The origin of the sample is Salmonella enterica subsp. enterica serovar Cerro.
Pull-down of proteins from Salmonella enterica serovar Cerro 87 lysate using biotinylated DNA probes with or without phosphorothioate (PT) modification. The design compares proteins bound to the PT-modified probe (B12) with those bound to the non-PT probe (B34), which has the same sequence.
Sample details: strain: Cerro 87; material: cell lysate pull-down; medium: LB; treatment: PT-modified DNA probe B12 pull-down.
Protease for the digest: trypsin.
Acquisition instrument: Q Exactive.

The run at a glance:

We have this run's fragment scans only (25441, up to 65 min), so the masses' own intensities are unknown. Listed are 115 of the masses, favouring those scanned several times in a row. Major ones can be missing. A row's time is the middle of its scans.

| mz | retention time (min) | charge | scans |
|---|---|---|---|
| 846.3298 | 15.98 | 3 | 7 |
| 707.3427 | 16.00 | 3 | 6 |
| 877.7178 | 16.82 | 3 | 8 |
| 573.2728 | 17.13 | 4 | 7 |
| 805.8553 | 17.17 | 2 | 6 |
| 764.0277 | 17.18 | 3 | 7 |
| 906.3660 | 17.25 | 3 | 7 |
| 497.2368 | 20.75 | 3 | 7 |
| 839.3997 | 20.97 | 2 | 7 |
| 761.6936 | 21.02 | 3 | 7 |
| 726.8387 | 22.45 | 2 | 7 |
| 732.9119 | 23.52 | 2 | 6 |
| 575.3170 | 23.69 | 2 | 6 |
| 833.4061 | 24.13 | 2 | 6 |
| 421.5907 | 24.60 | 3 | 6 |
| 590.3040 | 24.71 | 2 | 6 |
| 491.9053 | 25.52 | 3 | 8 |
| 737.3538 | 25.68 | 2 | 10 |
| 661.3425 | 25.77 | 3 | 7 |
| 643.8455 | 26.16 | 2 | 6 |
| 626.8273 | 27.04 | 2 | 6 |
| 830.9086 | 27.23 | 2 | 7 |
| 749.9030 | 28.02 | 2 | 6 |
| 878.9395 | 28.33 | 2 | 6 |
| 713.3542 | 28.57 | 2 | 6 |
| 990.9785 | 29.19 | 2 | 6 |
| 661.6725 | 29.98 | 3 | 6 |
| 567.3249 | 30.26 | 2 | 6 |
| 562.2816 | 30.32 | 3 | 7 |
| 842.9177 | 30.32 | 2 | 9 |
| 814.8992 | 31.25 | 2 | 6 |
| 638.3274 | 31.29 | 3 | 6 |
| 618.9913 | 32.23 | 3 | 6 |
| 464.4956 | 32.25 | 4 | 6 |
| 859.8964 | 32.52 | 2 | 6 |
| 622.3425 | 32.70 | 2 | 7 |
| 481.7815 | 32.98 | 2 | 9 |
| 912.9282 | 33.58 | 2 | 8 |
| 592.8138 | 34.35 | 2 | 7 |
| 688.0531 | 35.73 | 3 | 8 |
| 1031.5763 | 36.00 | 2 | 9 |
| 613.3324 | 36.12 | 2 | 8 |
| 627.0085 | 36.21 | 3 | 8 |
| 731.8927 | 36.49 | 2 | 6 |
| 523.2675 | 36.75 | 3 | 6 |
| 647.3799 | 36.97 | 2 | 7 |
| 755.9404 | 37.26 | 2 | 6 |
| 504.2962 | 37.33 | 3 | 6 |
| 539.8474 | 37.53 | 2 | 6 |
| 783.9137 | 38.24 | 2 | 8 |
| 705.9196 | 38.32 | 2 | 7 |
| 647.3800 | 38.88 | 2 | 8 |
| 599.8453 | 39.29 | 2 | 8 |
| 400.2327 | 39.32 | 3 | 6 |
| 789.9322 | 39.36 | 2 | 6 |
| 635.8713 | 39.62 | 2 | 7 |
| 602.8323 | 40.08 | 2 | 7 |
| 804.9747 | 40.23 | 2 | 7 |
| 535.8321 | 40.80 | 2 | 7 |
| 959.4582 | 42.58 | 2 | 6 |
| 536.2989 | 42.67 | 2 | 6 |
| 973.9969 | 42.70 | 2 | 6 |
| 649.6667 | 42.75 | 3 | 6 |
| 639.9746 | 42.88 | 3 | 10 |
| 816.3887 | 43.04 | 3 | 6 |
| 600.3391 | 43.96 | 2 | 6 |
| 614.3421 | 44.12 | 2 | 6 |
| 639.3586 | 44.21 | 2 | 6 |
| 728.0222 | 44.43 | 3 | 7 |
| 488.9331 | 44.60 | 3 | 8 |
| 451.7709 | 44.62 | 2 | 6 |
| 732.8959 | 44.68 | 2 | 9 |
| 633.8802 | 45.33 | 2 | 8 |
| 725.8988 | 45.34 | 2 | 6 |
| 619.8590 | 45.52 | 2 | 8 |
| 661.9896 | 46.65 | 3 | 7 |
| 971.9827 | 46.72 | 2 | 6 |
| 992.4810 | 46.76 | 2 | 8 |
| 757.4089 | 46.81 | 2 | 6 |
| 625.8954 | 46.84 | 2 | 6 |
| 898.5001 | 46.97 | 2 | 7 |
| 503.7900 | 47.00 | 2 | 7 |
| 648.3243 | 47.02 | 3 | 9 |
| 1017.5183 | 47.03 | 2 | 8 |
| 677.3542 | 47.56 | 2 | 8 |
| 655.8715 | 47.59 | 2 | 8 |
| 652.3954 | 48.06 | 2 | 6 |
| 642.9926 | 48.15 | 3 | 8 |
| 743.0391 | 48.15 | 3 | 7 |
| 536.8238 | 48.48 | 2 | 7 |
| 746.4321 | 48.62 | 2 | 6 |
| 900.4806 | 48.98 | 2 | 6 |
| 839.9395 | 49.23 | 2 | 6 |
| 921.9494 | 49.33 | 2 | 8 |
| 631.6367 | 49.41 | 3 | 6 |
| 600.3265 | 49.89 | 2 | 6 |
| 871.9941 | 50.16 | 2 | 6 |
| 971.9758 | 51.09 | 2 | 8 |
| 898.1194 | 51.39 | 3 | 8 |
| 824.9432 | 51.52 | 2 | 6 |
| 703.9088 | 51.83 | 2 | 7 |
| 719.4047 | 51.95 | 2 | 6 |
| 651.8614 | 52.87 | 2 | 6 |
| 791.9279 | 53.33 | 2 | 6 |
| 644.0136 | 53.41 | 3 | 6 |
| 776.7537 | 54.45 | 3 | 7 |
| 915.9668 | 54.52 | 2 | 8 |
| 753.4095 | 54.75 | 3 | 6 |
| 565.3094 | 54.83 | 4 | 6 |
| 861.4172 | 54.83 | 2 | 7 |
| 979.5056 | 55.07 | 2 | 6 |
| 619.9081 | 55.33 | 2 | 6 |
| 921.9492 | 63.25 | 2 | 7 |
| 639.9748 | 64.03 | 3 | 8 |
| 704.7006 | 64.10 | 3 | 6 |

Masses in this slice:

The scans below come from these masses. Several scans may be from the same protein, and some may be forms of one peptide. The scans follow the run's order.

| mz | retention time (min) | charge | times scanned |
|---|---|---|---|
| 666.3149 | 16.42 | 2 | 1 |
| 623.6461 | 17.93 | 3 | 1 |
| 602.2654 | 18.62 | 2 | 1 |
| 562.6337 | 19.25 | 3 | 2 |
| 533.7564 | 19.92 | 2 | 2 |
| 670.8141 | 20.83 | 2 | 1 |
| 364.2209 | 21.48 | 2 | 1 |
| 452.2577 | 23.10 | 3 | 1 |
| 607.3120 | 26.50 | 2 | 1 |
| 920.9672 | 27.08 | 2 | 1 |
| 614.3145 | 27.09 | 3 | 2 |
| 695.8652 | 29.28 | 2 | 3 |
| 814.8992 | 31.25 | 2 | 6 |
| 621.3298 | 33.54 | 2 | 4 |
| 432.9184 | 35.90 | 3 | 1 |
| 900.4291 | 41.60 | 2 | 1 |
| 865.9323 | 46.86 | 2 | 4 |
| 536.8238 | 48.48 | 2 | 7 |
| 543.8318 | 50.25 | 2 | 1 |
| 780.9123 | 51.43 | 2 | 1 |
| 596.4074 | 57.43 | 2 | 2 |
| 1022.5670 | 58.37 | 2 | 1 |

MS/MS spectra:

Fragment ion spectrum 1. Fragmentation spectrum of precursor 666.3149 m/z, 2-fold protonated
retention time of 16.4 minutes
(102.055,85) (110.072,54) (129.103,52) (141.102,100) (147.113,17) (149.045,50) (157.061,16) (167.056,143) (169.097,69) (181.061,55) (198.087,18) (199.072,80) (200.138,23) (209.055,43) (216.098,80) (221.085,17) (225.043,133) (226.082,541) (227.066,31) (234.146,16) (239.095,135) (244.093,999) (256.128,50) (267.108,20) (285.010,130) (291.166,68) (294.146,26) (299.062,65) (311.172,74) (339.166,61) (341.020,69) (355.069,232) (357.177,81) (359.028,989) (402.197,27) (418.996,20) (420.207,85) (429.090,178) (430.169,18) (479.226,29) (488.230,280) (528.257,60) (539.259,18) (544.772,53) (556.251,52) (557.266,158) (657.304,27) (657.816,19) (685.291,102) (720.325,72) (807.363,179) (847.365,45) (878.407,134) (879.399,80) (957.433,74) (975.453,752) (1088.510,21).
Peak identities:
  147.113 y1 +K
  234.146 y2 +S
  291.166 y3 +G
  420.207 y4 +E
  557.266 y5 +H
  720.325 y6 +Y
  807.363 y7 +S
  878.407 y8 +A
  975.453 y9 +P
  488.230 y9++
  544.772 y10++ +L
  244.093 b2 +EN
  357.177 b3 +L
  129.103 y1-H2O
  402.197 y4-H2O
  539.259 y5-H2O
  479.226 y9-H2O++
  226.082 b2-H2O
  227.066 b2-NH3
  339.166 b3-H2O
  102.055 a1
  216.098 a2
  657.304 precursor-H2O++
  141.102 internal-PA-CO
  169.097 internal-PA
  256.128 internal-PAS
  267.108 internal-HE
  430.169 internal-YHE
  556.251 internal-PASYH
  685.291 internal-PASYHE
  110.072 imm(H)
Call: ENLPASYHEGSK
Match confidence: 0.99
Protein: Aldehyde-alcohol dehydrogenase (adhE, A0A2T9QFM1)

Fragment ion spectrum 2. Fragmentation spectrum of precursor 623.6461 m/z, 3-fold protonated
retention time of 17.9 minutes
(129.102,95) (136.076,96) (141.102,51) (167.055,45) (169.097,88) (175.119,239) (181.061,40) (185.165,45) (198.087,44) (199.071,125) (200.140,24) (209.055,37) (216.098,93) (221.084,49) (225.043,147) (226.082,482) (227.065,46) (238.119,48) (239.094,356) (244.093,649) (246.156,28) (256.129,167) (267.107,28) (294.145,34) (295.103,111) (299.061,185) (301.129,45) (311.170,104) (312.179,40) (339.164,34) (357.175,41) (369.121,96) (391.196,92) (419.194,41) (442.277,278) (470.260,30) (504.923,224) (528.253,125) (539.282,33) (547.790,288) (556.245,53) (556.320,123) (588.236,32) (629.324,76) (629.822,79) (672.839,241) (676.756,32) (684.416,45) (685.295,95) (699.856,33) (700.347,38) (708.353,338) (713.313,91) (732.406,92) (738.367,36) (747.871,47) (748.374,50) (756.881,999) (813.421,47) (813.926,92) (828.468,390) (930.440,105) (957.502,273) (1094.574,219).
Against scan 1, this peptide measures about 537.30 Da heavier. Shared peaks include scan 1's b2 and b3. Shifted by that mass, divided by the ion's charge: that scan's y1 to 684.416 (y6 here), y3 to 828.468 (y8 here), y4 to 957.502 (y9 here), y5 to 1094.574 (y10 here), y9++ to 756.881 (y14++ here).
Peak identities:
  175.119 y1 +R
  246.156 y2 +A
  442.277 y4 +PV
  556.320 y5 +N
  684.416 y6 +K
  828.468 y8 +GS
  957.502 y9 +E
  1094.574 y10 +H
  547.790 y10++
  629.324 y11++ +Y
  672.839 y12++ +S
  708.353 y13++ +A
  756.881 y14++ +P
  504.923 y14+++
  813.421 y15++ +L
  244.093 b2 +EN
  357.175 b3 +L
  470.260 y9-H2O++
  539.282 y10-NH3++
  747.871 y14-H2O++
  748.374 y14-NH3++
  226.082 b2-H2O
  227.065 b2-NH3
  339.164 b3-H2O
  216.098 a2
  141.102 internal-PA-CO
  169.097 internal-PA
  238.119 internal-PAS-H2O
  256.129 internal-PAS
  267.107 internal-HE
  301.129 internal-YH
  311.170 internal-NPV
  419.194 internal-PASY
  685.295 internal-PASYHE
  136.076 imm(Y)
  629.822 y11++ isotope
  813.926 y15++ isotope
Call: ENLPASYHEGSKNPVAR
Match confidence: 0.99
Protein: Aldehyde-alcohol dehydrogenase (adhE, A0A2T9QFM1)

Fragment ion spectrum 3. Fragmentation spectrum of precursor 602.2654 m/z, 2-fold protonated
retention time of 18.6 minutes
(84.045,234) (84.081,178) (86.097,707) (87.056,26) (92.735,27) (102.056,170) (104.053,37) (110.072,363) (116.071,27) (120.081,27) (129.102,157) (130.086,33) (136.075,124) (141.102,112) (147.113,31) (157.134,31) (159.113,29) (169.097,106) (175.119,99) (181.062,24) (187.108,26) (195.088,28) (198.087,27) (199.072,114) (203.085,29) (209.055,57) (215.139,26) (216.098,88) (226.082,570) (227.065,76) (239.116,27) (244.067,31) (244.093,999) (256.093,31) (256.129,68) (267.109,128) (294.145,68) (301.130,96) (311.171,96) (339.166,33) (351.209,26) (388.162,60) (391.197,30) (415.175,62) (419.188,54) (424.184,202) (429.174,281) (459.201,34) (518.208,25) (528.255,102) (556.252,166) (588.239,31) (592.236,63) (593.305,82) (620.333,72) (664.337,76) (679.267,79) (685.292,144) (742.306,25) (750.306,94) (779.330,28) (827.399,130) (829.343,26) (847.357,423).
Compared with scan 1, the neutral mass is about 128.10 Da lighter. Recurring here: that scan's b2. Shifted by that mass: that scan's y5 to 429.174 (y4 here), y6 to 592.236 (y5 here), y7 to 679.267 (y6 here), y8 to 750.306 (y7 here), y9 to 847.357 (y8 here).
Peak identities:
  429.174 y4
  592.236 y5 +Y
  679.267 y6 +S
  750.306 y7 +A
  847.357 y8 +P
  424.184 y8++
  244.093 b2 +EN
  829.343 y8-H2O
  415.175 y8-H2O++
  226.082 b2-H2O
  227.065 b2-NH3
  339.166 b3-H2O
  102.056 a1
  216.098 a2
  141.102 internal-PA-CO
  169.097 internal-PA
  239.116 internal-HE-CO
  256.129 internal-PAS
  267.109 internal-HE
  301.130 internal-YH
  388.162 internal-SYH
  459.201 internal-ASYH
  556.252 internal-PASYH
  685.292 internal-PASYHE
  84.045 imm(E-H2O)
  86.097 imm(L/I)
  87.056 imm(N)
  110.072 imm(H)
  136.075 imm(Y)
Call: ENLPASYHEGS
Match confidence: 0.99
Protein: Aldehyde-alcohol dehydrogenase (adhE, A0A2T9QFM1)

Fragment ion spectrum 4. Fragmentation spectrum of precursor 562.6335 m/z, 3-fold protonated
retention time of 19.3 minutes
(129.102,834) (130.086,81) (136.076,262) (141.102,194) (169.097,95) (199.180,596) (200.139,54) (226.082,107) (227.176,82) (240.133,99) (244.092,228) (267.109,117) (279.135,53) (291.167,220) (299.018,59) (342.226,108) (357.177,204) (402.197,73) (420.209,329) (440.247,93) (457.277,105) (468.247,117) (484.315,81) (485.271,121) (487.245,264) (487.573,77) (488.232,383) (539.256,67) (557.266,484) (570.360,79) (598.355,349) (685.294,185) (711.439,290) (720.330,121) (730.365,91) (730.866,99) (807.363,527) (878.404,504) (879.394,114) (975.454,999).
Compared with scan 1, the neutral mass is about 354.26 Da heavier. Recurring here: that scan's y3, y4, y5, y6, y7, y8, y9 and y9++. Moved by the same mass: that scan's b2 to 598.355 (b5 here), b3 to 711.439 (b6 here).
Peak identities:
  291.167 y3 +GSK
  420.209 y4 +E
  557.266 y5 +H
  279.135 y5++
  720.330 y6 +Y
  807.363 y7 +S
  878.404 y8 +A
  975.454 y9 +P
  488.232 y9++
  730.365 y13++
  487.245 y13+++
  227.176 b2 +LL
  484.315 b4 +KE
  598.355 b5 +N
  711.439 b6 +L
  129.102 y1-H2O
  130.086 y1-NH3
  402.197 y4-H2O
  539.256 y5-H2O
  199.180 a2
  570.360 a5
  141.102 internal-PA-CO
  169.097 internal-PA
  226.082 internal-EN-H2O
  244.092 internal-EN
  267.109 internal-HE
  357.177 internal-ENL
  485.271 internal-LKEN
  685.294 internal-PASYHE
  136.076 imm(Y)
  730.866 y13++ isotope
Call: LLKENLPASYHEGSK
Match confidence: 0.99
Protein: Aldehyde-alcohol dehydrogenase (adhE, A0A2T9QFM1)

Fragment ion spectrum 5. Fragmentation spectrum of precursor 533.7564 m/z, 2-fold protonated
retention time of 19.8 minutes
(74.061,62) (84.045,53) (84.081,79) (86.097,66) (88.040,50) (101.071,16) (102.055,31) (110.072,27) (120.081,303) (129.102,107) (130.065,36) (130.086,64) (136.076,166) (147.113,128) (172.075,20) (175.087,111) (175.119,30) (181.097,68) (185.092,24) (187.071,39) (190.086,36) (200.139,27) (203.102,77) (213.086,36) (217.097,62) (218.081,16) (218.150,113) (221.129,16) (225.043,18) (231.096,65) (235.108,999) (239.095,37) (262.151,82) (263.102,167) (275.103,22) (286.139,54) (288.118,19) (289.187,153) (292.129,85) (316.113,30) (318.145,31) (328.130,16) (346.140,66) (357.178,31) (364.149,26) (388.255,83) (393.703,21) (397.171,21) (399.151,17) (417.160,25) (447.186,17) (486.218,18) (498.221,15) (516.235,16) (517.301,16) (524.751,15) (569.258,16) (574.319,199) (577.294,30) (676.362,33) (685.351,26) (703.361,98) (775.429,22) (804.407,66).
Peak identities:
  147.113 y1 +K
  218.150 y2 +A
  289.187 y3 +A
  388.255 y4 +V
  517.301 y5 +E
  574.319 y6 +G
  703.361 y7 +E
  804.407 y8 +T
  263.102 b2 +DF
  364.149 b3 +T
  129.102 y1-H2O
  130.086 y1-NH3
  200.139 y2-H2O
  685.351 y7-H2O
  393.703 y8-H2O++
  346.140 b3-H2O
  88.040 a1
  235.108 a2
  524.751 precursor-H2O++
  187.071 internal-EG
  203.102 internal-TE-CO
  213.086 internal-TE-H2O
  231.096 internal-TE
  286.139 internal-GEV
  288.118 internal-TEG
  316.113 internal-EGE
  357.178 internal-GEVA
  417.160 internal-TEGE
  74.061 imm(T)
  84.045 imm(E-H2O)
  84.081 imm(K-NH3)
  102.055 imm(E)
  120.081 imm(F)
Call: DFTEGEVAAK
Match confidence: 0.99
Protein: Aldehyde-alcohol dehydrogenase (adhE, A0A2T9QFM1)

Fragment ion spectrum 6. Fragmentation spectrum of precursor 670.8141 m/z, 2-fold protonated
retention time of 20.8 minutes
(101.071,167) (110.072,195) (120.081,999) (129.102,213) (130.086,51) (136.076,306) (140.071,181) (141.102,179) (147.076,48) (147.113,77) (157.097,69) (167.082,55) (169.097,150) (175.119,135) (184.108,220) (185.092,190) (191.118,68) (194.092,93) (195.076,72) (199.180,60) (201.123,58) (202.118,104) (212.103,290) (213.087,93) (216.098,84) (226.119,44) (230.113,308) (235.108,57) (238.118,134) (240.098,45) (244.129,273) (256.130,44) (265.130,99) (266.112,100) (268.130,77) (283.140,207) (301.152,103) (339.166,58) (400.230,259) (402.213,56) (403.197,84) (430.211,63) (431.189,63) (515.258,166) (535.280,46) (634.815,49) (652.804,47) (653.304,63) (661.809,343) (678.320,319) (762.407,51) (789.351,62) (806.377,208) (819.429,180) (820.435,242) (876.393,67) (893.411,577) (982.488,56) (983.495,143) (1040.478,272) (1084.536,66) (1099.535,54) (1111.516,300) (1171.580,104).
Peak identities:
  147.076 y1 +Q
  244.129 y2 +P
  400.230 y3 +R
  515.258 y4 +D
  678.320 y5 +Y
  806.377 y6 +Q
  893.411 y7 +S
  1040.478 y8 +F
  1111.516 y9 +A
  230.113 b2 +QT
  301.152 b3 +A
  226.119 y2-H2O
  789.351 y6-NH3
  212.103 b2-H2O
  213.087 b2-NH3
  283.140 b3-H2O
  430.211 b4-H2O
  431.189 b4-NH3
  101.071 a1
  202.118 a2
  661.809 precursor-H2O++
  216.098 internal-SQ
  235.108 internal-FS
  120.081 imm(F)
  136.076 imm(Y)
Call: QTAFSQYDRPQ
Match confidence: 0.99
Protein: Aldehyde-alcohol dehydrogenase (adhE, A0A2T9QFM1)

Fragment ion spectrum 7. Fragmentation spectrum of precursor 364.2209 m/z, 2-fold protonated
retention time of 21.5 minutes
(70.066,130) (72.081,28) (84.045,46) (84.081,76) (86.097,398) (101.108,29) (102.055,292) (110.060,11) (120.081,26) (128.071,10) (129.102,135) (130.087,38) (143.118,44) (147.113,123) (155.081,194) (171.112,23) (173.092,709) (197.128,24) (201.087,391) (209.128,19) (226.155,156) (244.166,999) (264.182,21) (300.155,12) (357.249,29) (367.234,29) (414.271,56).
Peak identities:
  147.113 y1 +K
  244.166 y2 +P
  357.249 y3 +I
  414.271 y4 +G
  264.182 y5++ +L
  201.087 b2 +AE
  129.102 y1-H2O
  130.087 y1-NH3
  226.155 y2-H2O
  173.092 a2
  143.118 internal-LG-CO
  171.112 internal-LG
  300.155 internal-ELG
  70.066 imm(P)
  84.045 imm(E-H2O)
  84.081 imm(K-NH3)
  86.097 imm(L/I)
  101.108 imm(K)
  102.055 imm(E)
Call: AELGIPK
Match confidence: 0.99
Protein: Aldehyde-alcohol dehydrogenase (adhE, A0A2T9QFM1)

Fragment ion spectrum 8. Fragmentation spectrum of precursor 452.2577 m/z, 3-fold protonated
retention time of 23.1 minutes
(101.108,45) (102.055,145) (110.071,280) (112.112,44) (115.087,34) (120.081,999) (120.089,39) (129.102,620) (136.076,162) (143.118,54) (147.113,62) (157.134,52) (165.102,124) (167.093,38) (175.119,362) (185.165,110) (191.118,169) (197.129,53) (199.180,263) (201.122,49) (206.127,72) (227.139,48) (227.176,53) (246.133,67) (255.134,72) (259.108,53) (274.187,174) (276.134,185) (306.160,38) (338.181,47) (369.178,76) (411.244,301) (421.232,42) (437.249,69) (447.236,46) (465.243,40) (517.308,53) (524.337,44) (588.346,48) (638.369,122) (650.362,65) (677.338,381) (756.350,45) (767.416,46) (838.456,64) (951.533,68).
Peak identities:
  175.119 y1 +R
  274.187 y2 +V
  411.244 y3 +H
  206.127 y3++
  524.337 y4 +I
  638.369 y5 +N
  767.416 y6 +E
  838.456 y7 +A
  951.533 y8 +L
  517.308 b4
  588.346 b5 +A
  101.108 a1
  276.134 internal-FQ
  102.055 imm(E)
  110.071 imm(H)
  120.081 imm(F)
Call: KFQLAENIHVR
Match confidence: 0.99
Protein: Small heat shock protein IbpA (ibpA, Q7CPF1)

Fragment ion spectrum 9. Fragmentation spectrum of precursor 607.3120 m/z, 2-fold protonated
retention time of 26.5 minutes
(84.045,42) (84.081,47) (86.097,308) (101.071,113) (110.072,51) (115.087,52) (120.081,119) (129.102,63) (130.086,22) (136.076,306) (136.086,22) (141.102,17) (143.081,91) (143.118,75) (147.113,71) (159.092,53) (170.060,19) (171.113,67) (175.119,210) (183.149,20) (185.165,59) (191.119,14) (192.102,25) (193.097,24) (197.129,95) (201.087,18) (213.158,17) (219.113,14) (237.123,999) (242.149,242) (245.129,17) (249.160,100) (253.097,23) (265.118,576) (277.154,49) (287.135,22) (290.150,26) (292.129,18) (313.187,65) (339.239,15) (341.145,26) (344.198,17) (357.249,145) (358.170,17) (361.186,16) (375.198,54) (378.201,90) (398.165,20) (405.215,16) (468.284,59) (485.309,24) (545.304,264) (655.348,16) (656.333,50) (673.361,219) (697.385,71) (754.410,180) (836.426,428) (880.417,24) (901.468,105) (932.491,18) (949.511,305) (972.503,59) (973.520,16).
Peak identities:
  175.119 y1 +R
  375.198 y3 +AE
  545.304 y5 +GI
  673.361 y6 +Q
  836.426 y7 +Y
  949.511 y8 +L
  265.118 b2 +TY
  378.201 b3 +L
  287.135 y2-NH3
  358.170 y3-NH3
  655.348 y6-H2O
  656.333 y6-NH3
  932.491 y8-NH3
  237.123 a2
  143.118 internal-GI-CO
  171.113 internal-GI
  201.087 internal-AE
  249.160 internal-YL-CO
  277.154 internal-YL
  292.129 internal-YQ
  405.215 internal-LYQ
  84.045 imm(E-H2O)
  86.097 imm(L/I)
  101.071 imm(Q)
  136.076 imm(Y)
Call: TYLYQGIAER
Match confidence: 0.99
Protein: Small heat shock protein IbpA (ibpA, Q7CPF1)
Probably co-isolated: AAVAFGPDQPLK (2+, m/z 607.33): b2 143.081, y1 147.113, b3 242.149, b4 313.187, y3 357.249, y4 485.309, y6 697.385, y7 754.410

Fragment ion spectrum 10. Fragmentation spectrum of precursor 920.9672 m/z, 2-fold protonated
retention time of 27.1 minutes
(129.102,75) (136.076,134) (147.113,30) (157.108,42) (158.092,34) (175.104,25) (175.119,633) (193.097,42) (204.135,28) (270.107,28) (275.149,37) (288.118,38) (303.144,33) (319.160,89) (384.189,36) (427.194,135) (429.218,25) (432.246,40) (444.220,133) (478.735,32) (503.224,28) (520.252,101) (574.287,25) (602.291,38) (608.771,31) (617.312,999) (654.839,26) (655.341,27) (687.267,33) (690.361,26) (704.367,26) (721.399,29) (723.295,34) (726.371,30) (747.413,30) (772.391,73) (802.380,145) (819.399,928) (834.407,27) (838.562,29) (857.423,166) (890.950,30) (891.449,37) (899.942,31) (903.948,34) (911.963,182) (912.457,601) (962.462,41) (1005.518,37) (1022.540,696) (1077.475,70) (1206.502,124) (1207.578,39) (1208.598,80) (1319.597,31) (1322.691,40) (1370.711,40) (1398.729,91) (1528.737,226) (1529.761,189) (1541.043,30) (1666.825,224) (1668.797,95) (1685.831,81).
Peak identities:
  175.119 y1 +R
  444.220 y4 +PGD
  602.291 y6 +SA
  772.391 y8 +GL
  1022.540 y10 +HL
  1208.598 y12 +AD
  520.252 b4
  704.367 b6 +IA
  819.399 b7 +D
  478.735 b8++ +H
  1666.825 b16
  157.108 y1-H2O
  158.092 y1-NH3
  427.194 y4-NH3
  1005.518 y10-NH3
  834.407 y16-NH3++
  303.144 b2-NH3
  503.224 b4-NH3
  802.380 b7-NH3
  654.839 b12-H2O++
  655.341 b12-NH3++
  690.361 b13-H2O++
  911.963 precursor-H2O++
  912.457 precursor-NH3++
  270.107 internal-PGD
  136.076 imm(Y)
Call: RYAEIADHLGLSAPGDR
Match confidence: 0.99
Protein: Aldehyde-alcohol dehydrogenase (adhE, A0A2T9QFM1)

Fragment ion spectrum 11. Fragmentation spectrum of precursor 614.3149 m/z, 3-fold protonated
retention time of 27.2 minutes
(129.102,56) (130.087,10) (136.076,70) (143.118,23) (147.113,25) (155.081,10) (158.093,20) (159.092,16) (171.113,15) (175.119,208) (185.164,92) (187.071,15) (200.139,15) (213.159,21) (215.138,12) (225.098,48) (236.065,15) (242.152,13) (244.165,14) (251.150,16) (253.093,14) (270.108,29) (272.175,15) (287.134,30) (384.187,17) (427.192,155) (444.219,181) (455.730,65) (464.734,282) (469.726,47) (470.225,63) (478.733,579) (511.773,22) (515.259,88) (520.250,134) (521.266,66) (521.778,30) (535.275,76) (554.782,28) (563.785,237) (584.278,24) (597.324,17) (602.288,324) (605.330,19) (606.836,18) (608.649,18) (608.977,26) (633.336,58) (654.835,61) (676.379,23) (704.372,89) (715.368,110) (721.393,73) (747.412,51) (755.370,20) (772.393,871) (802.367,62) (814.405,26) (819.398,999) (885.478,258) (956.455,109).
Same neutral mass as scan 10, at another charge and at about the same time. Shared peaks include that scan's b4, b6, b7, b8++, y1, y4, y6 and y8.
Peak identities:
  175.119 y1 +R
  444.219 y4 +PGD
  515.259 y5 +A
  602.288 y6 +S
  715.368 y7 +L
  772.393 y8 +G
  885.478 y9 +L
  511.773 y10++ +H
  520.250 b4
  633.336 b5 +I
  704.372 b6 +A
  819.398 b7 +D
  956.455 b8 +H
  478.733 b8++
  535.275 b9++ +L
  563.785 b10++ +G
  158.093 y1-NH3
  427.192 y4-NH3
  584.278 y6-H2O
  755.370 y8-NH3
  802.367 b7-NH3
  469.726 b8-H2O++
  554.782 b10-H2O++
  654.835 b12-H2O++
  676.379 a6
  143.118 internal-LG-CO
  155.081 internal-PG
  171.113 internal-LG
  187.071 internal-AD
  225.098 internal-DH-CO
  251.150 internal-HL
  253.093 internal-DH
  270.108 internal-PGD
  136.076 imm(Y)
Call: RYAEIADHLGLSAPGDR
Match confidence: 0.99
Protein: Aldehyde-alcohol dehydrogenase (adhE, A0A2T9QFM1)

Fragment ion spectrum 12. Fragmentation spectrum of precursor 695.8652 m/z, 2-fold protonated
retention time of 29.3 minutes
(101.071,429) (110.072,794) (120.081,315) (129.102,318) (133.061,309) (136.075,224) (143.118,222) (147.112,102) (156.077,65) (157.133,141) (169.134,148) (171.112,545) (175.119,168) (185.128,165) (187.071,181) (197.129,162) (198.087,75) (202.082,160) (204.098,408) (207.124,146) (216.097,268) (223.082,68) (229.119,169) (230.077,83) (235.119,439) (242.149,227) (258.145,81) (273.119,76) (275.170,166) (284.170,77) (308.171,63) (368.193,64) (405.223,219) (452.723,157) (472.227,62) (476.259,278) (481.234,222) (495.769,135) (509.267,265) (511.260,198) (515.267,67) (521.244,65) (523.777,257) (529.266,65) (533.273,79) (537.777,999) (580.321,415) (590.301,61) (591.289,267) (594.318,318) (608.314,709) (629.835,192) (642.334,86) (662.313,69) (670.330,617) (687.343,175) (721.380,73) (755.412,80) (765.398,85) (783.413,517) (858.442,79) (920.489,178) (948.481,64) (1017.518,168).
Peak identities:
  133.061 y1 +N
  204.098 y2 +A
  511.260 y5 +HGL
  608.314 y6 +P
  171.112 b2 +LG
  258.145 b3 +S
  533.273 b5 +QF
  670.330 b6 +H
  783.413 b7 +I
  1017.518 b9 +PH
  509.267 b9++
  537.777 b10++ +G
  594.318 b11++ +L
  629.835 b12++ +A
  187.071 y2-NH3
  591.289 y6-NH3
  368.193 b4-H2O
  515.267 b5-H2O
  765.398 b7-H2O
  529.266 b10-NH3++
  143.118 a2
  642.334 a6
  687.343 precursor-NH3++
  157.133 internal-LA-CO
  185.128 internal-LA
  198.087 internal-SQ-H2O
  207.124 internal-PH-CO
  216.097 internal-SQ
  235.119 internal-PH
  242.149 internal-GLA
  273.119 internal-GSQ
  308.171 internal-HGL
  405.223 internal-IPHG
  476.259 internal-PHGLA
  101.071 imm(Q)
  110.072 imm(H)
  120.081 imm(F)
Call: LGSQFHIPHGLAN
Match confidence: 0.99
Protein: Aldehyde-alcohol dehydrogenase (adhE, A0A2T9QFM1)

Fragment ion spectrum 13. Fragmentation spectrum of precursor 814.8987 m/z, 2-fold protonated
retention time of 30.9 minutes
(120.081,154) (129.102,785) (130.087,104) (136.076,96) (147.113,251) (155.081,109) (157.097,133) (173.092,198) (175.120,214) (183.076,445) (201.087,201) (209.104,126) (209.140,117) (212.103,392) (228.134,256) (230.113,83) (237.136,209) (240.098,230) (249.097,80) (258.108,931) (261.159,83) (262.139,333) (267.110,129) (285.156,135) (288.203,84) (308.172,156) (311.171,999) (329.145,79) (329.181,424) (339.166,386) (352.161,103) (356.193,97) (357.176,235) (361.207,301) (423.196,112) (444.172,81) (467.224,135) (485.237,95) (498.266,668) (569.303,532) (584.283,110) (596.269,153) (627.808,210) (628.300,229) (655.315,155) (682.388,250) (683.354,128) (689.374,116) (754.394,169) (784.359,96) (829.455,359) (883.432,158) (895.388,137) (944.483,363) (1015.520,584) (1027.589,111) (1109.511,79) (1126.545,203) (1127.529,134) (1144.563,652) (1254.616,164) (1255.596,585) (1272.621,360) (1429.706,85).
Peak identities:
  147.113 y1 +K
  262.139 y2 +D
  361.207 y3 +V
  498.266 y4 +H
  569.303 y5 +A
  682.388 y6 +L
  829.455 y7 +F
  944.483 y8 +D
  1015.520 y9 +A
  1144.563 y10 +E
  1272.621 y11 +Q
  201.087 b2 +EA
  258.108 b3 +G
  357.176 b4 +V
  485.237 b5 +Q
  129.102 y1-H2O
  130.087 y1-NH3
  1126.545 y10-H2O
  1127.529 y10-NH3
  1254.616 y11-H2O
  1255.596 y11-NH3
  627.808 y11-H2O++
  628.300 y11-NH3++
  183.076 b2-H2O
  240.098 b3-H2O
  339.166 b4-H2O
  467.224 b5-H2O
  596.269 b6-H2O
  173.092 a2
  230.113 a3
  329.181 a4
  157.097 internal-GV
  209.104 internal-AH
  209.140 internal-HV-CO
  228.134 internal-VQ
  237.136 internal-HV
  261.159 internal-FL
  285.156 internal-GVQ
  308.172 internal-AHV
  329.145 internal-QEA
  352.161 internal-HVD
  356.193 internal-AGVQ
  423.196 internal-AHVD
  444.172 internal-QEAD
  120.081 imm(F)
Call: EAGVQEADFLAHVDK
Match confidence: 0.99
Protein: Aldehyde-alcohol dehydrogenase (adhE, A0A2T9QFM1)

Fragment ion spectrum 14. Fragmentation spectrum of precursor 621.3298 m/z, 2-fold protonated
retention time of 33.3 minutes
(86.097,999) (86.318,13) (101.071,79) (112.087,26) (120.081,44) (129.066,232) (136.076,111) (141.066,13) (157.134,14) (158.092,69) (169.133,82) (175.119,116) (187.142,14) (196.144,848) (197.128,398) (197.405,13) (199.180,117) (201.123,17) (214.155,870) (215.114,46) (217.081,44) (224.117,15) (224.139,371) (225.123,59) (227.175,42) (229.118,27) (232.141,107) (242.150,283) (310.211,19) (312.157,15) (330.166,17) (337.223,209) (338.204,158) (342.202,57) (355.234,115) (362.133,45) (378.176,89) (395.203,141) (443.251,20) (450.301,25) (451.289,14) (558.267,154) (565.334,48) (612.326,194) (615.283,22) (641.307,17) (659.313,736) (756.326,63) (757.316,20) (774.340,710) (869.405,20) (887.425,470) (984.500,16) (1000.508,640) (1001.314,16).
Peak identities:
  175.119 y1 +R
  232.141 y2 +G
  395.203 y3 +Y
  558.267 y4 +Y
  659.313 y5 +T
  774.340 y6 +D
  887.425 y7 +L
  1000.508 y8 +L
  242.150 b2 +QI
  355.234 b3 +L
  158.092 y1-NH3
  215.114 y2-NH3
  378.176 y3-NH3
  641.307 y5-H2O
  756.326 y6-H2O
  757.316 y6-NH3
  224.139 b2-H2O
  225.123 b2-NH3
  337.223 b3-H2O
  338.204 b3-NH3
  451.289 b4-NH3
  565.334 b5-H2O
  101.071 a1
  214.155 a2
  612.326 precursor-H2O++
  199.180 internal-IL-CO
  201.123 internal-LD-CO
  217.081 internal-DT
  227.175 internal-IL
  229.118 internal-LD
  312.157 internal-LDT-H2O
  330.166 internal-LDT
  342.202 internal-LLD
  443.251 internal-LLDT
  86.097 imm(L/I)
  112.087 imm(R-NH3)
  136.076 imm(Y)
Call: QILLDTYYGR
Match confidence: 0.99
Protein: Aldehyde-alcohol dehydrogenase (adhE, A0A2T9QFM1)

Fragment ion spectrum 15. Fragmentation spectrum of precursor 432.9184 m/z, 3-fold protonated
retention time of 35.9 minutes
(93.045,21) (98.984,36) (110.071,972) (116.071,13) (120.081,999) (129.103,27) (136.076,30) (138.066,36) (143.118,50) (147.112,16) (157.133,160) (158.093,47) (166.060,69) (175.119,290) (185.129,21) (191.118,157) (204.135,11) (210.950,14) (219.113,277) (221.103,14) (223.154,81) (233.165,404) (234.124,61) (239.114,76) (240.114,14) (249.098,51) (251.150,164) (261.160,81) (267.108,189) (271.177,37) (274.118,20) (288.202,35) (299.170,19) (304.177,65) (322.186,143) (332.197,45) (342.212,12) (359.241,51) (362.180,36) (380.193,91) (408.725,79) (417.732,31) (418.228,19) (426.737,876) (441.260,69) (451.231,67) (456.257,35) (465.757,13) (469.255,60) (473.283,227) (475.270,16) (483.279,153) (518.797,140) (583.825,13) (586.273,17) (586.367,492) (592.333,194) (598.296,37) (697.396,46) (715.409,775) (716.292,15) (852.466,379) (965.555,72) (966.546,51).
Peak identities:
  175.119 y1 +R
  288.202 y2 +L
  359.241 y3 +A
  473.283 y4 +N
  586.367 y5 +L
  715.409 y6 +E
  852.466 y7 +H
  426.737 y7++
  965.555 y8 +L
  483.279 y8++
  518.797 y9++ +A
  592.333 y10++ +F
  261.160 b2 +IF
  332.197 b3 +A
  158.093 y1-NH3
  271.177 y2-NH3
  342.212 y3-NH3
  456.257 y4-NH3
  697.396 y6-H2O
  417.732 y7-H2O++
  418.228 y7-NH3++
  583.825 y10-NH3++
  233.165 a2
  157.133 internal-AL-CO
  185.129 internal-AL
  191.118 internal-FA-CO
  219.113 internal-FA
  223.154 internal-LH-CO
  239.114 internal-HE-CO
  249.098 internal-HE-H2O
  251.150 internal-LH
  267.108 internal-HE
  299.170 internal-LNA
  322.186 internal-ALH
  362.180 internal-LHE-H2O
  380.193 internal-LHE
  451.231 internal-ALHE
  469.255 internal-FALH
  110.071 imm(H)
  120.081 imm(F)
Call: IFALHELNALR
Match confidence: 0.99
Protein: DUF523 and DUF1722 domain-containing protein (A6E75_16835, A0A2T9QEE7)

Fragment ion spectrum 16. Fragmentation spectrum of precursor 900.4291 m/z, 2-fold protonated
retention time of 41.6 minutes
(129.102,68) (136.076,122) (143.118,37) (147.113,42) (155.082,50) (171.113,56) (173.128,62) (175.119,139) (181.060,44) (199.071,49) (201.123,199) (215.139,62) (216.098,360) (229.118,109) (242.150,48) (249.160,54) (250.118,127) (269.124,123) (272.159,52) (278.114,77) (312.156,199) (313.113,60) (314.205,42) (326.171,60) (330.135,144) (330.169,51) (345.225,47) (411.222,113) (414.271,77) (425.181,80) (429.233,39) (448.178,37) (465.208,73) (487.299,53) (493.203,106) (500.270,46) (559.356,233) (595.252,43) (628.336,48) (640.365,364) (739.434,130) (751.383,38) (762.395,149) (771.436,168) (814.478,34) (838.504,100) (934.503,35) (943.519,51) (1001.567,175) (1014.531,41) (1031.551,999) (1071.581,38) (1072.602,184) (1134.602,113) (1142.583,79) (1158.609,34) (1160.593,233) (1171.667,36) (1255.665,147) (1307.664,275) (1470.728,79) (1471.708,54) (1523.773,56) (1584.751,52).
Peak identities:
  175.119 y1 +R
  345.225 y3 +GL
  559.356 y5 +TL
  771.436 y7 +PD
  934.503 y8 +Y
  1031.551 y9 +P
  1160.593 y10 +E
  1307.664 y11 +F
  1470.728 y12 +Y
  216.098 b2 +SQ
  493.203 b4 +NY
  1014.531 y9-NH3
  1142.583 y10-H2O
  199.071 b2-NH3
  313.113 b3-NH3
  465.208 a4
  143.118 internal-LG-CO
  171.113 internal-LG
  215.139 internal-TL
  250.118 internal-NY-CO
  272.159 internal-TLG
  278.114 internal-NY
  425.181 internal-NYF
  136.076 imm(Y)
Call: SQNYFEPYPDTLGLR
Match confidence: 0.99
Protein: DUF523 and DUF1722 domain-containing protein (A6E75_16835, A0A2T9QEE7)

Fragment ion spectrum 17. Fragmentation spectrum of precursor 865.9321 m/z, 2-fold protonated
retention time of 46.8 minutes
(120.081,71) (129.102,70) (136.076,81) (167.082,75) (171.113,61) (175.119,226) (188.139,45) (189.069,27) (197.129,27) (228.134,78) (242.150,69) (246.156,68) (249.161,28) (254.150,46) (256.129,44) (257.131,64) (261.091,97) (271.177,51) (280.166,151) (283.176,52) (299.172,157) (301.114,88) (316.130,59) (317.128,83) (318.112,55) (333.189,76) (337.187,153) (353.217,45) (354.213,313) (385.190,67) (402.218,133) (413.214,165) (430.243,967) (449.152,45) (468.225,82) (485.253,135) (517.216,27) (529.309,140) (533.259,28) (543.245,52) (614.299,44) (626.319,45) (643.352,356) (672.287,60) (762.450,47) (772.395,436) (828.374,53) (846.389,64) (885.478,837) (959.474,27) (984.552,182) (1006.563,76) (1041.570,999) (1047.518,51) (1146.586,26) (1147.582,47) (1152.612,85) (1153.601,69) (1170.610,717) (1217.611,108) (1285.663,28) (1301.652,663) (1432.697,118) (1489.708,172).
Peak identities:
  175.119 y1 +R
  246.156 y2 +A
  333.189 y3 +S
  430.243 y4 +P
  529.309 y5 +V
  643.352 y6 +N
  772.395 y7 +E
  885.478 y8 +L
  984.552 y9 +V
  1041.570 y10 +G
  1170.610 y11 +E
  1301.652 y12 +M
  1432.697 y13 +M
  1489.708 y14 +G
  242.150 b3 +AGL
  299.172 b4 +G
  846.389 b9
  959.474 b10 +L
  413.214 y4-NH3
  626.319 y6-NH3
  1152.612 y11-H2O
  1153.601 y11-NH3
  543.245 b6-H2O
  672.287 b7-H2O
  828.374 b9-H2O
  271.177 a4
  171.113 internal-GL
  189.069 internal-GM
  197.129 internal-VP
  228.134 internal-GLG
  256.129 internal-PSA
  261.091 internal-ME
  318.112 internal-MEG
  449.152 internal-GMME
Call: AGLGMMEGVLENVPSAR
Match confidence: 0.99
Protein: Uracil phosphoribosyltransferase (upp, P0A2M5)

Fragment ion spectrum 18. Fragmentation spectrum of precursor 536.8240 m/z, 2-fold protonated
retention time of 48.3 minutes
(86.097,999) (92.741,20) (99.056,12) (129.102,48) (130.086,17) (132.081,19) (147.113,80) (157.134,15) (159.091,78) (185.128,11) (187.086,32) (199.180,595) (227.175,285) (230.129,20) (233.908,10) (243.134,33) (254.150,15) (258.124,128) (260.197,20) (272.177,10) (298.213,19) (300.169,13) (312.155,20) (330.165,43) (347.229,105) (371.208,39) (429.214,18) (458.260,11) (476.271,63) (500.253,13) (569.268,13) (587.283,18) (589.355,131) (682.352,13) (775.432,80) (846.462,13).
Peak identities:
  147.113 y1 +K
  260.197 y2 +I
  347.229 y3 +S
  476.271 y4 +E
  589.355 y5 +L
  775.432 y6 +W
  227.175 b2 +LL
  298.213 b3 +A
  129.102 y1-H2O
  130.086 y1-NH3
  458.260 y4-H2O
  230.129 y4-NH3++
  199.180 a2
  157.134 internal-LA-CO
  185.128 internal-LA
  243.134 internal-LE
  258.124 internal-AW
  272.177 internal-WL-CO
  300.169 internal-WL
  312.155 internal-LES-H2O
  330.165 internal-LES
  371.208 internal-LAW
  429.214 internal-WLE
  500.253 internal-AWLE
  86.097 imm(L/I)
  159.091 imm(W)
Call: LLAWLESIK
Match confidence: 0.99
Protein: Aldehyde-alcohol dehydrogenase (adhE, A0A2T9QFM1)

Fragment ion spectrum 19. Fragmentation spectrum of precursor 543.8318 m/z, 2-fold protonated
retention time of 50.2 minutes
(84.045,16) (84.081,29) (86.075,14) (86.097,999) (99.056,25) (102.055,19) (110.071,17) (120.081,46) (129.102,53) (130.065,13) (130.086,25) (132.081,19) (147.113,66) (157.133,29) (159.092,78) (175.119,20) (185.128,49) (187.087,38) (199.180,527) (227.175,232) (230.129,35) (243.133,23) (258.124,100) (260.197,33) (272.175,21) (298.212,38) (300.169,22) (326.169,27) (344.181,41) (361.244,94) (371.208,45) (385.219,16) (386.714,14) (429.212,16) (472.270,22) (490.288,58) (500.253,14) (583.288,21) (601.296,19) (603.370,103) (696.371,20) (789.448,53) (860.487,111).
Peak identities:
  147.113 y1 +K
  260.197 y2 +I
  490.288 y4 +E(+14.02)S
  603.370 y5 +L
  789.448 y6 +W
  860.487 y7 +A
  227.175 b2 +LL
  298.212 b3 +A
  129.102 y1-H2O
  130.086 y1-NH3
  386.714 y6-NH3++
  199.180 a2
  157.133 internal-LA-CO
  185.128 internal-LA
  230.129 internal-AW-CO
  258.124 internal-AW
  272.175 internal-WL-CO
  300.169 internal-WL
  326.169 internal-LE(+14.02)S-H2O
  344.181 internal-LE(+14.02)S
  371.208 internal-LAW
  84.081 imm(K-NH3)
  86.097 imm(L/I)
  159.092 imm(W)
Call: LLAWLE(+14.02)SIK
Match confidence: 0.45
Protein: Aldehyde-alcohol dehydrogenase (adhE, A0A2T9QFM1), if the peptide is right

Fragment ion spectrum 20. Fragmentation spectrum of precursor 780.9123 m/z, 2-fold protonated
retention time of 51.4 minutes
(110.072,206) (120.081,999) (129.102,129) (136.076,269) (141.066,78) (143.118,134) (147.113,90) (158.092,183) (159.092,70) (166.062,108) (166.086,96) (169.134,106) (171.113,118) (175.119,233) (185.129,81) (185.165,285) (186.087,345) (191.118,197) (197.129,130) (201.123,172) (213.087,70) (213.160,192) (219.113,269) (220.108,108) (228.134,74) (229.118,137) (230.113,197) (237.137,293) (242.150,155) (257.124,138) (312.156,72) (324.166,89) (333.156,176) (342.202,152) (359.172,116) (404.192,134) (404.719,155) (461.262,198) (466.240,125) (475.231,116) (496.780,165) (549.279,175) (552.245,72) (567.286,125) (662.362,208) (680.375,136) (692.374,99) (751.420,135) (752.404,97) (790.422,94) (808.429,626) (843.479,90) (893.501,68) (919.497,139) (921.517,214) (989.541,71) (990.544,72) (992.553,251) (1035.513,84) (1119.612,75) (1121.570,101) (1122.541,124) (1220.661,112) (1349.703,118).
Peak identities:
  166.086 y1 +F
  237.137 b2 +VH
  324.166 b3 +S
  466.240 b5 +AA
  567.286 b6 +T
  680.375 b7 +I
  751.420 b8 +A
  808.429 b9 +G
  404.719 b9++
  921.517 b10 +I
  461.262 b10++
  992.553 b11 +A
  496.780 b11++
  219.113 y2-H2O
  333.156 y3-H2O
  404.192 y4-H2O
  552.245 y5-NH3
  549.279 b6-H2O
  662.362 b7-H2O
  790.422 b9-H2O
  143.118 internal-GI-CO
  158.092 internal-AN-CO
  171.113 internal-GI
  185.129 internal-IA
  186.087 internal-AN
  230.113 internal-SAA
  242.150 internal-IAG
  257.124 internal-ANA
  110.072 imm(H)
  120.081 imm(F)
Call: VHSAATIAGIAFANAF
Match confidence: 0.99
Protein: Aldehyde-alcohol dehydrogenase (adhE, A0A2T9QFM1)

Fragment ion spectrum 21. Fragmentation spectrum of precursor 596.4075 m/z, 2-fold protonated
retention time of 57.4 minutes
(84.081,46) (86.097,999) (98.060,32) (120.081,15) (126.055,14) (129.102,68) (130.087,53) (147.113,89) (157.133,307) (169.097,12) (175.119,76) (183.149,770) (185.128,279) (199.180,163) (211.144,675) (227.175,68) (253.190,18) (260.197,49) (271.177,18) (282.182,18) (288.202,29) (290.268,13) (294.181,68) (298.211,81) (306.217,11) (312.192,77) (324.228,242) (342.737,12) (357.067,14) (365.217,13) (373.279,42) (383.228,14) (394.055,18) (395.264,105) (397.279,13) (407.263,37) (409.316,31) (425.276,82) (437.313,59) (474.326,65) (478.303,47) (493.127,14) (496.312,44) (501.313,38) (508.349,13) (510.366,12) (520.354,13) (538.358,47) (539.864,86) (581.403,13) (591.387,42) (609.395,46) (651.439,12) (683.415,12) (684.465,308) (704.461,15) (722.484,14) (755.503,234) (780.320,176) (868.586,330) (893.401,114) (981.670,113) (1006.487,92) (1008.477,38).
Peak identities:
  147.113 y1 +K
  260.197 y2 +L
  373.279 y3 +L
  474.326 y4 +T
  684.465 y6 +PL
  342.737 y6++
  755.503 y7 +A
  868.586 y8 +L
  981.670 y9 +I
  539.864 y10++ +P
  211.144 b2 +LP
  324.228 b3 +I
  437.313 b4 +L
  508.349 b5 +A
  129.102 y1-H2O
  130.087 y1-NH3
  306.217 b3-H2O
  183.149 a2
  409.316 a4
  157.133 internal-LA-CO
  169.097 internal-AP
  185.128 internal-LA
  199.180 internal-IL-CO
  227.175 internal-IL
  282.182 internal-LAP
  294.181 internal-PLT-H2O
  298.211 internal-ILA
  312.192 internal-PLT
  383.228 internal-APLT
  395.264 internal-PILA
  425.276 internal-PLTL
  538.358 internal-PLTLL
  84.081 imm(K-NH3)
  86.097 imm(L/I)
Call: LPILAPLTLLK
Match confidence: 0.99
Protein: DUF523 and DUF1722 domain-containing protein (A6E75_16835, A0A2T9QEE7)

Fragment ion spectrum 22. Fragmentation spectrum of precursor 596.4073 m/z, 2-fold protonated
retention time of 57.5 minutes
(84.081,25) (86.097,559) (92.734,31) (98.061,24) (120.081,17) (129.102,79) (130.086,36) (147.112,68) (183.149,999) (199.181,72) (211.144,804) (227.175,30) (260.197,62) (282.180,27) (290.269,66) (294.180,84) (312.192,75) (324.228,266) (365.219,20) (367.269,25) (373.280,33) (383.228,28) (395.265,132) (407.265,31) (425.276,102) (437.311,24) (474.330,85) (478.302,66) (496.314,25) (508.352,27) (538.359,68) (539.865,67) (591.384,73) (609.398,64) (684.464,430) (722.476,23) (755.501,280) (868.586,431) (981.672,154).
The same precursor as scan 21 and at about the same time. Shared peaks include scan 21's y2, y3, y4, y6, y7, y8, y9 and y10++.
Peak identities:
  147.112 y1 +K
  260.197 y2 +L
  373.280 y3 +L
  474.330 y4 +T
  684.464 y6 +PL
  755.501 y7 +A
  868.586 y8 +L
  981.672 y9 +I
  539.865 y10++ +P
  211.144 b2 +LP
  324.228 b3 +I
  437.311 b4 +L
  508.352 b5 +A
  129.102 y1-H2O
  130.086 y1-NH3
  183.149 a2
  199.181 internal-IL-CO
  227.175 internal-IL
  282.180 internal-LAP
  294.180 internal-PLT-H2O
  312.192 internal-PLT
  383.228 internal-APLT
  395.265 internal-PILA
  425.276 internal-PLTL
  538.359 internal-PLTLL
  84.081 imm(K-NH3)
  86.097 imm(L/I)
Call: LPILAPLTLLK
Match confidence: 0.99
Protein: DUF523 and DUF1722 domain-containing protein (A6E75_16835, A0A2T9QEE7)

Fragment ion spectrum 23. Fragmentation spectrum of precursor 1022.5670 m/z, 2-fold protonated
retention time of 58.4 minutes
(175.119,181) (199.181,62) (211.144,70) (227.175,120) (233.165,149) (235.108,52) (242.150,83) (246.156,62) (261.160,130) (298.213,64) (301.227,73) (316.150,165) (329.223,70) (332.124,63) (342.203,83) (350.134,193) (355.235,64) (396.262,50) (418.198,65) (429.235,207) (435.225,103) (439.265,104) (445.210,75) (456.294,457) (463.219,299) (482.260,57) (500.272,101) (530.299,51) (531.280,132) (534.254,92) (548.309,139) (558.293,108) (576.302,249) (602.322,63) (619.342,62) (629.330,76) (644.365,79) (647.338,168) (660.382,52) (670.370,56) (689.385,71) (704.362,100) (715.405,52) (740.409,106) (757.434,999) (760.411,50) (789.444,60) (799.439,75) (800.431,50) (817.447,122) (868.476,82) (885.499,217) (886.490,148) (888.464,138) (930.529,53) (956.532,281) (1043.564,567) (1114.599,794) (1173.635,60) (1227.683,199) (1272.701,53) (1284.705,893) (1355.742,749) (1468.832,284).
Peak identities:
  175.119 y1 +R
  246.156 y2 +A
  456.294 y4 +PL
  660.382 y6 +GF
  757.434 y7 +P
  885.499 y8 +Q
  956.532 y9 +A
  1043.564 y10 +S
  1114.599 y11 +A
  1227.683 y12 +L
  1284.705 y13 +G
  1355.742 y14 +A
  1468.832 y15 +L
  261.160 b2 +IF
  463.219 b4 +SD
  576.302 b5 +L
  689.385 b6 +L
  817.447 b8 +AG
  930.529 b9 +L
  439.265 y4-NH3
  740.409 y7-NH3
  868.476 y8-NH3
  445.210 b4-H2O
  558.293 b5-H2O
  799.439 b8-H2O
  233.165 a2
  435.225 a4
  548.309 a5
  199.181 internal-LL-CO
  211.144 internal-PL
  227.175 internal-LL
  235.108 internal-FS
  242.150 internal-LAG
  298.213 internal-LLA
  316.150 internal-SDL
  332.124 internal-FSD-H2O
  342.203 internal-DLL
  350.134 internal-FSD
  355.235 internal-LLAG
  429.235 internal-SDLL
Call: IFSDLLAGLASAQPGFPLAR
Match confidence: 0.99
Protein: Bifunctional aspartokinase/homoserine dehydrogenase (thrA, A0A2T9QDW3)

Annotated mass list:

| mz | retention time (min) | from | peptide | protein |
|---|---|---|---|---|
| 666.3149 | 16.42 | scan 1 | ENLPASYHEGSK | adhE |
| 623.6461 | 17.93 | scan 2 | ENLPASYHEGSKNPVAR | adhE |
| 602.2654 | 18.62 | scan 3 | ENLPASYHEGS | adhE |
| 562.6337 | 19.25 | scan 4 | LLKENLPASYHEGSK | adhE |
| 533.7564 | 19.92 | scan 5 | DFTEGEVAAK | adhE |
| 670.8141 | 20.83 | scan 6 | QTAFSQYDRPQ | adhE |
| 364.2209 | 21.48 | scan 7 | AELGIPK | adhE |
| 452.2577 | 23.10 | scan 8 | KFQLAENIHVR | ibpA |
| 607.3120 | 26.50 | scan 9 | TYLYQGIAER | ibpA |
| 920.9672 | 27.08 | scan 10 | RYAEIADHLGLSAPGDR | adhE |
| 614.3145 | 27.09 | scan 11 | RYAEIADHLGLSAPGDR | adhE |
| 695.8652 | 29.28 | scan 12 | LGSQFHIPHGLAN | adhE |
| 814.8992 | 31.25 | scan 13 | EAGVQEADFLAHVDK | adhE |
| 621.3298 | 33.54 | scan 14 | QILLDTYYGR | adhE |
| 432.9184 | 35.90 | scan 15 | IFALHELNALR | DUF523 and DUF1722 domain-containing protein (A0A2T9QEE7) |
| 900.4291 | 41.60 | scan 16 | SQNYFEPYPDTLGLR | DUF523 and DUF1722 domain-containing protein (A0A2T9QEE7) |
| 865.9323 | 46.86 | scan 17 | AGLGMMEGVLENVPSAR | upp |
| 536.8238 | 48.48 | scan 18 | LLAWLESIK | adhE |
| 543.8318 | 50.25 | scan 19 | LLAWLE(+14.02)SIK (only a guess) | adhE, if the peptide is right |
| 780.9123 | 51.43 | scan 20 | VHSAATIAGIAFANAF | adhE |
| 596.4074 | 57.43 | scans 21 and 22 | LPILAPLTLLK | DUF523 and DUF1722 domain-containing protein (A0A2T9QEE7) |
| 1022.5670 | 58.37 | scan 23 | IFSDLLAGLASAQPGFPLAR | thrA |

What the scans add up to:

- Scans 1, 2, 3, 4, 5, 6, 7, 10, 11, 12, 13, 14, 18 and 20: 13 peptides of Aldehyde-alcohol dehydrogenase (adhE, A0A2T9QFM1). These scans cover residues 681-700, 703-718, 729-741, 760-770, 774-790, 798-813, 817-831 and 856-875 of its 892 residues. Scan 19 may belong here too.
- Scans 8 and 9: 2 peptides of Small heat shock protein IbpA (ibpA, Q7CPF1). These scans cover residues 84-93 and 98-108 of its 137 residues.
- Scans 15, 16, 21 and 22: 3 peptides of DUF523 and DUF1722 domain-containing protein (A6E75_16835, A0A2T9QEE7). These scans cover residues 165-175, 278-288 and 301-315 of its 319 residues.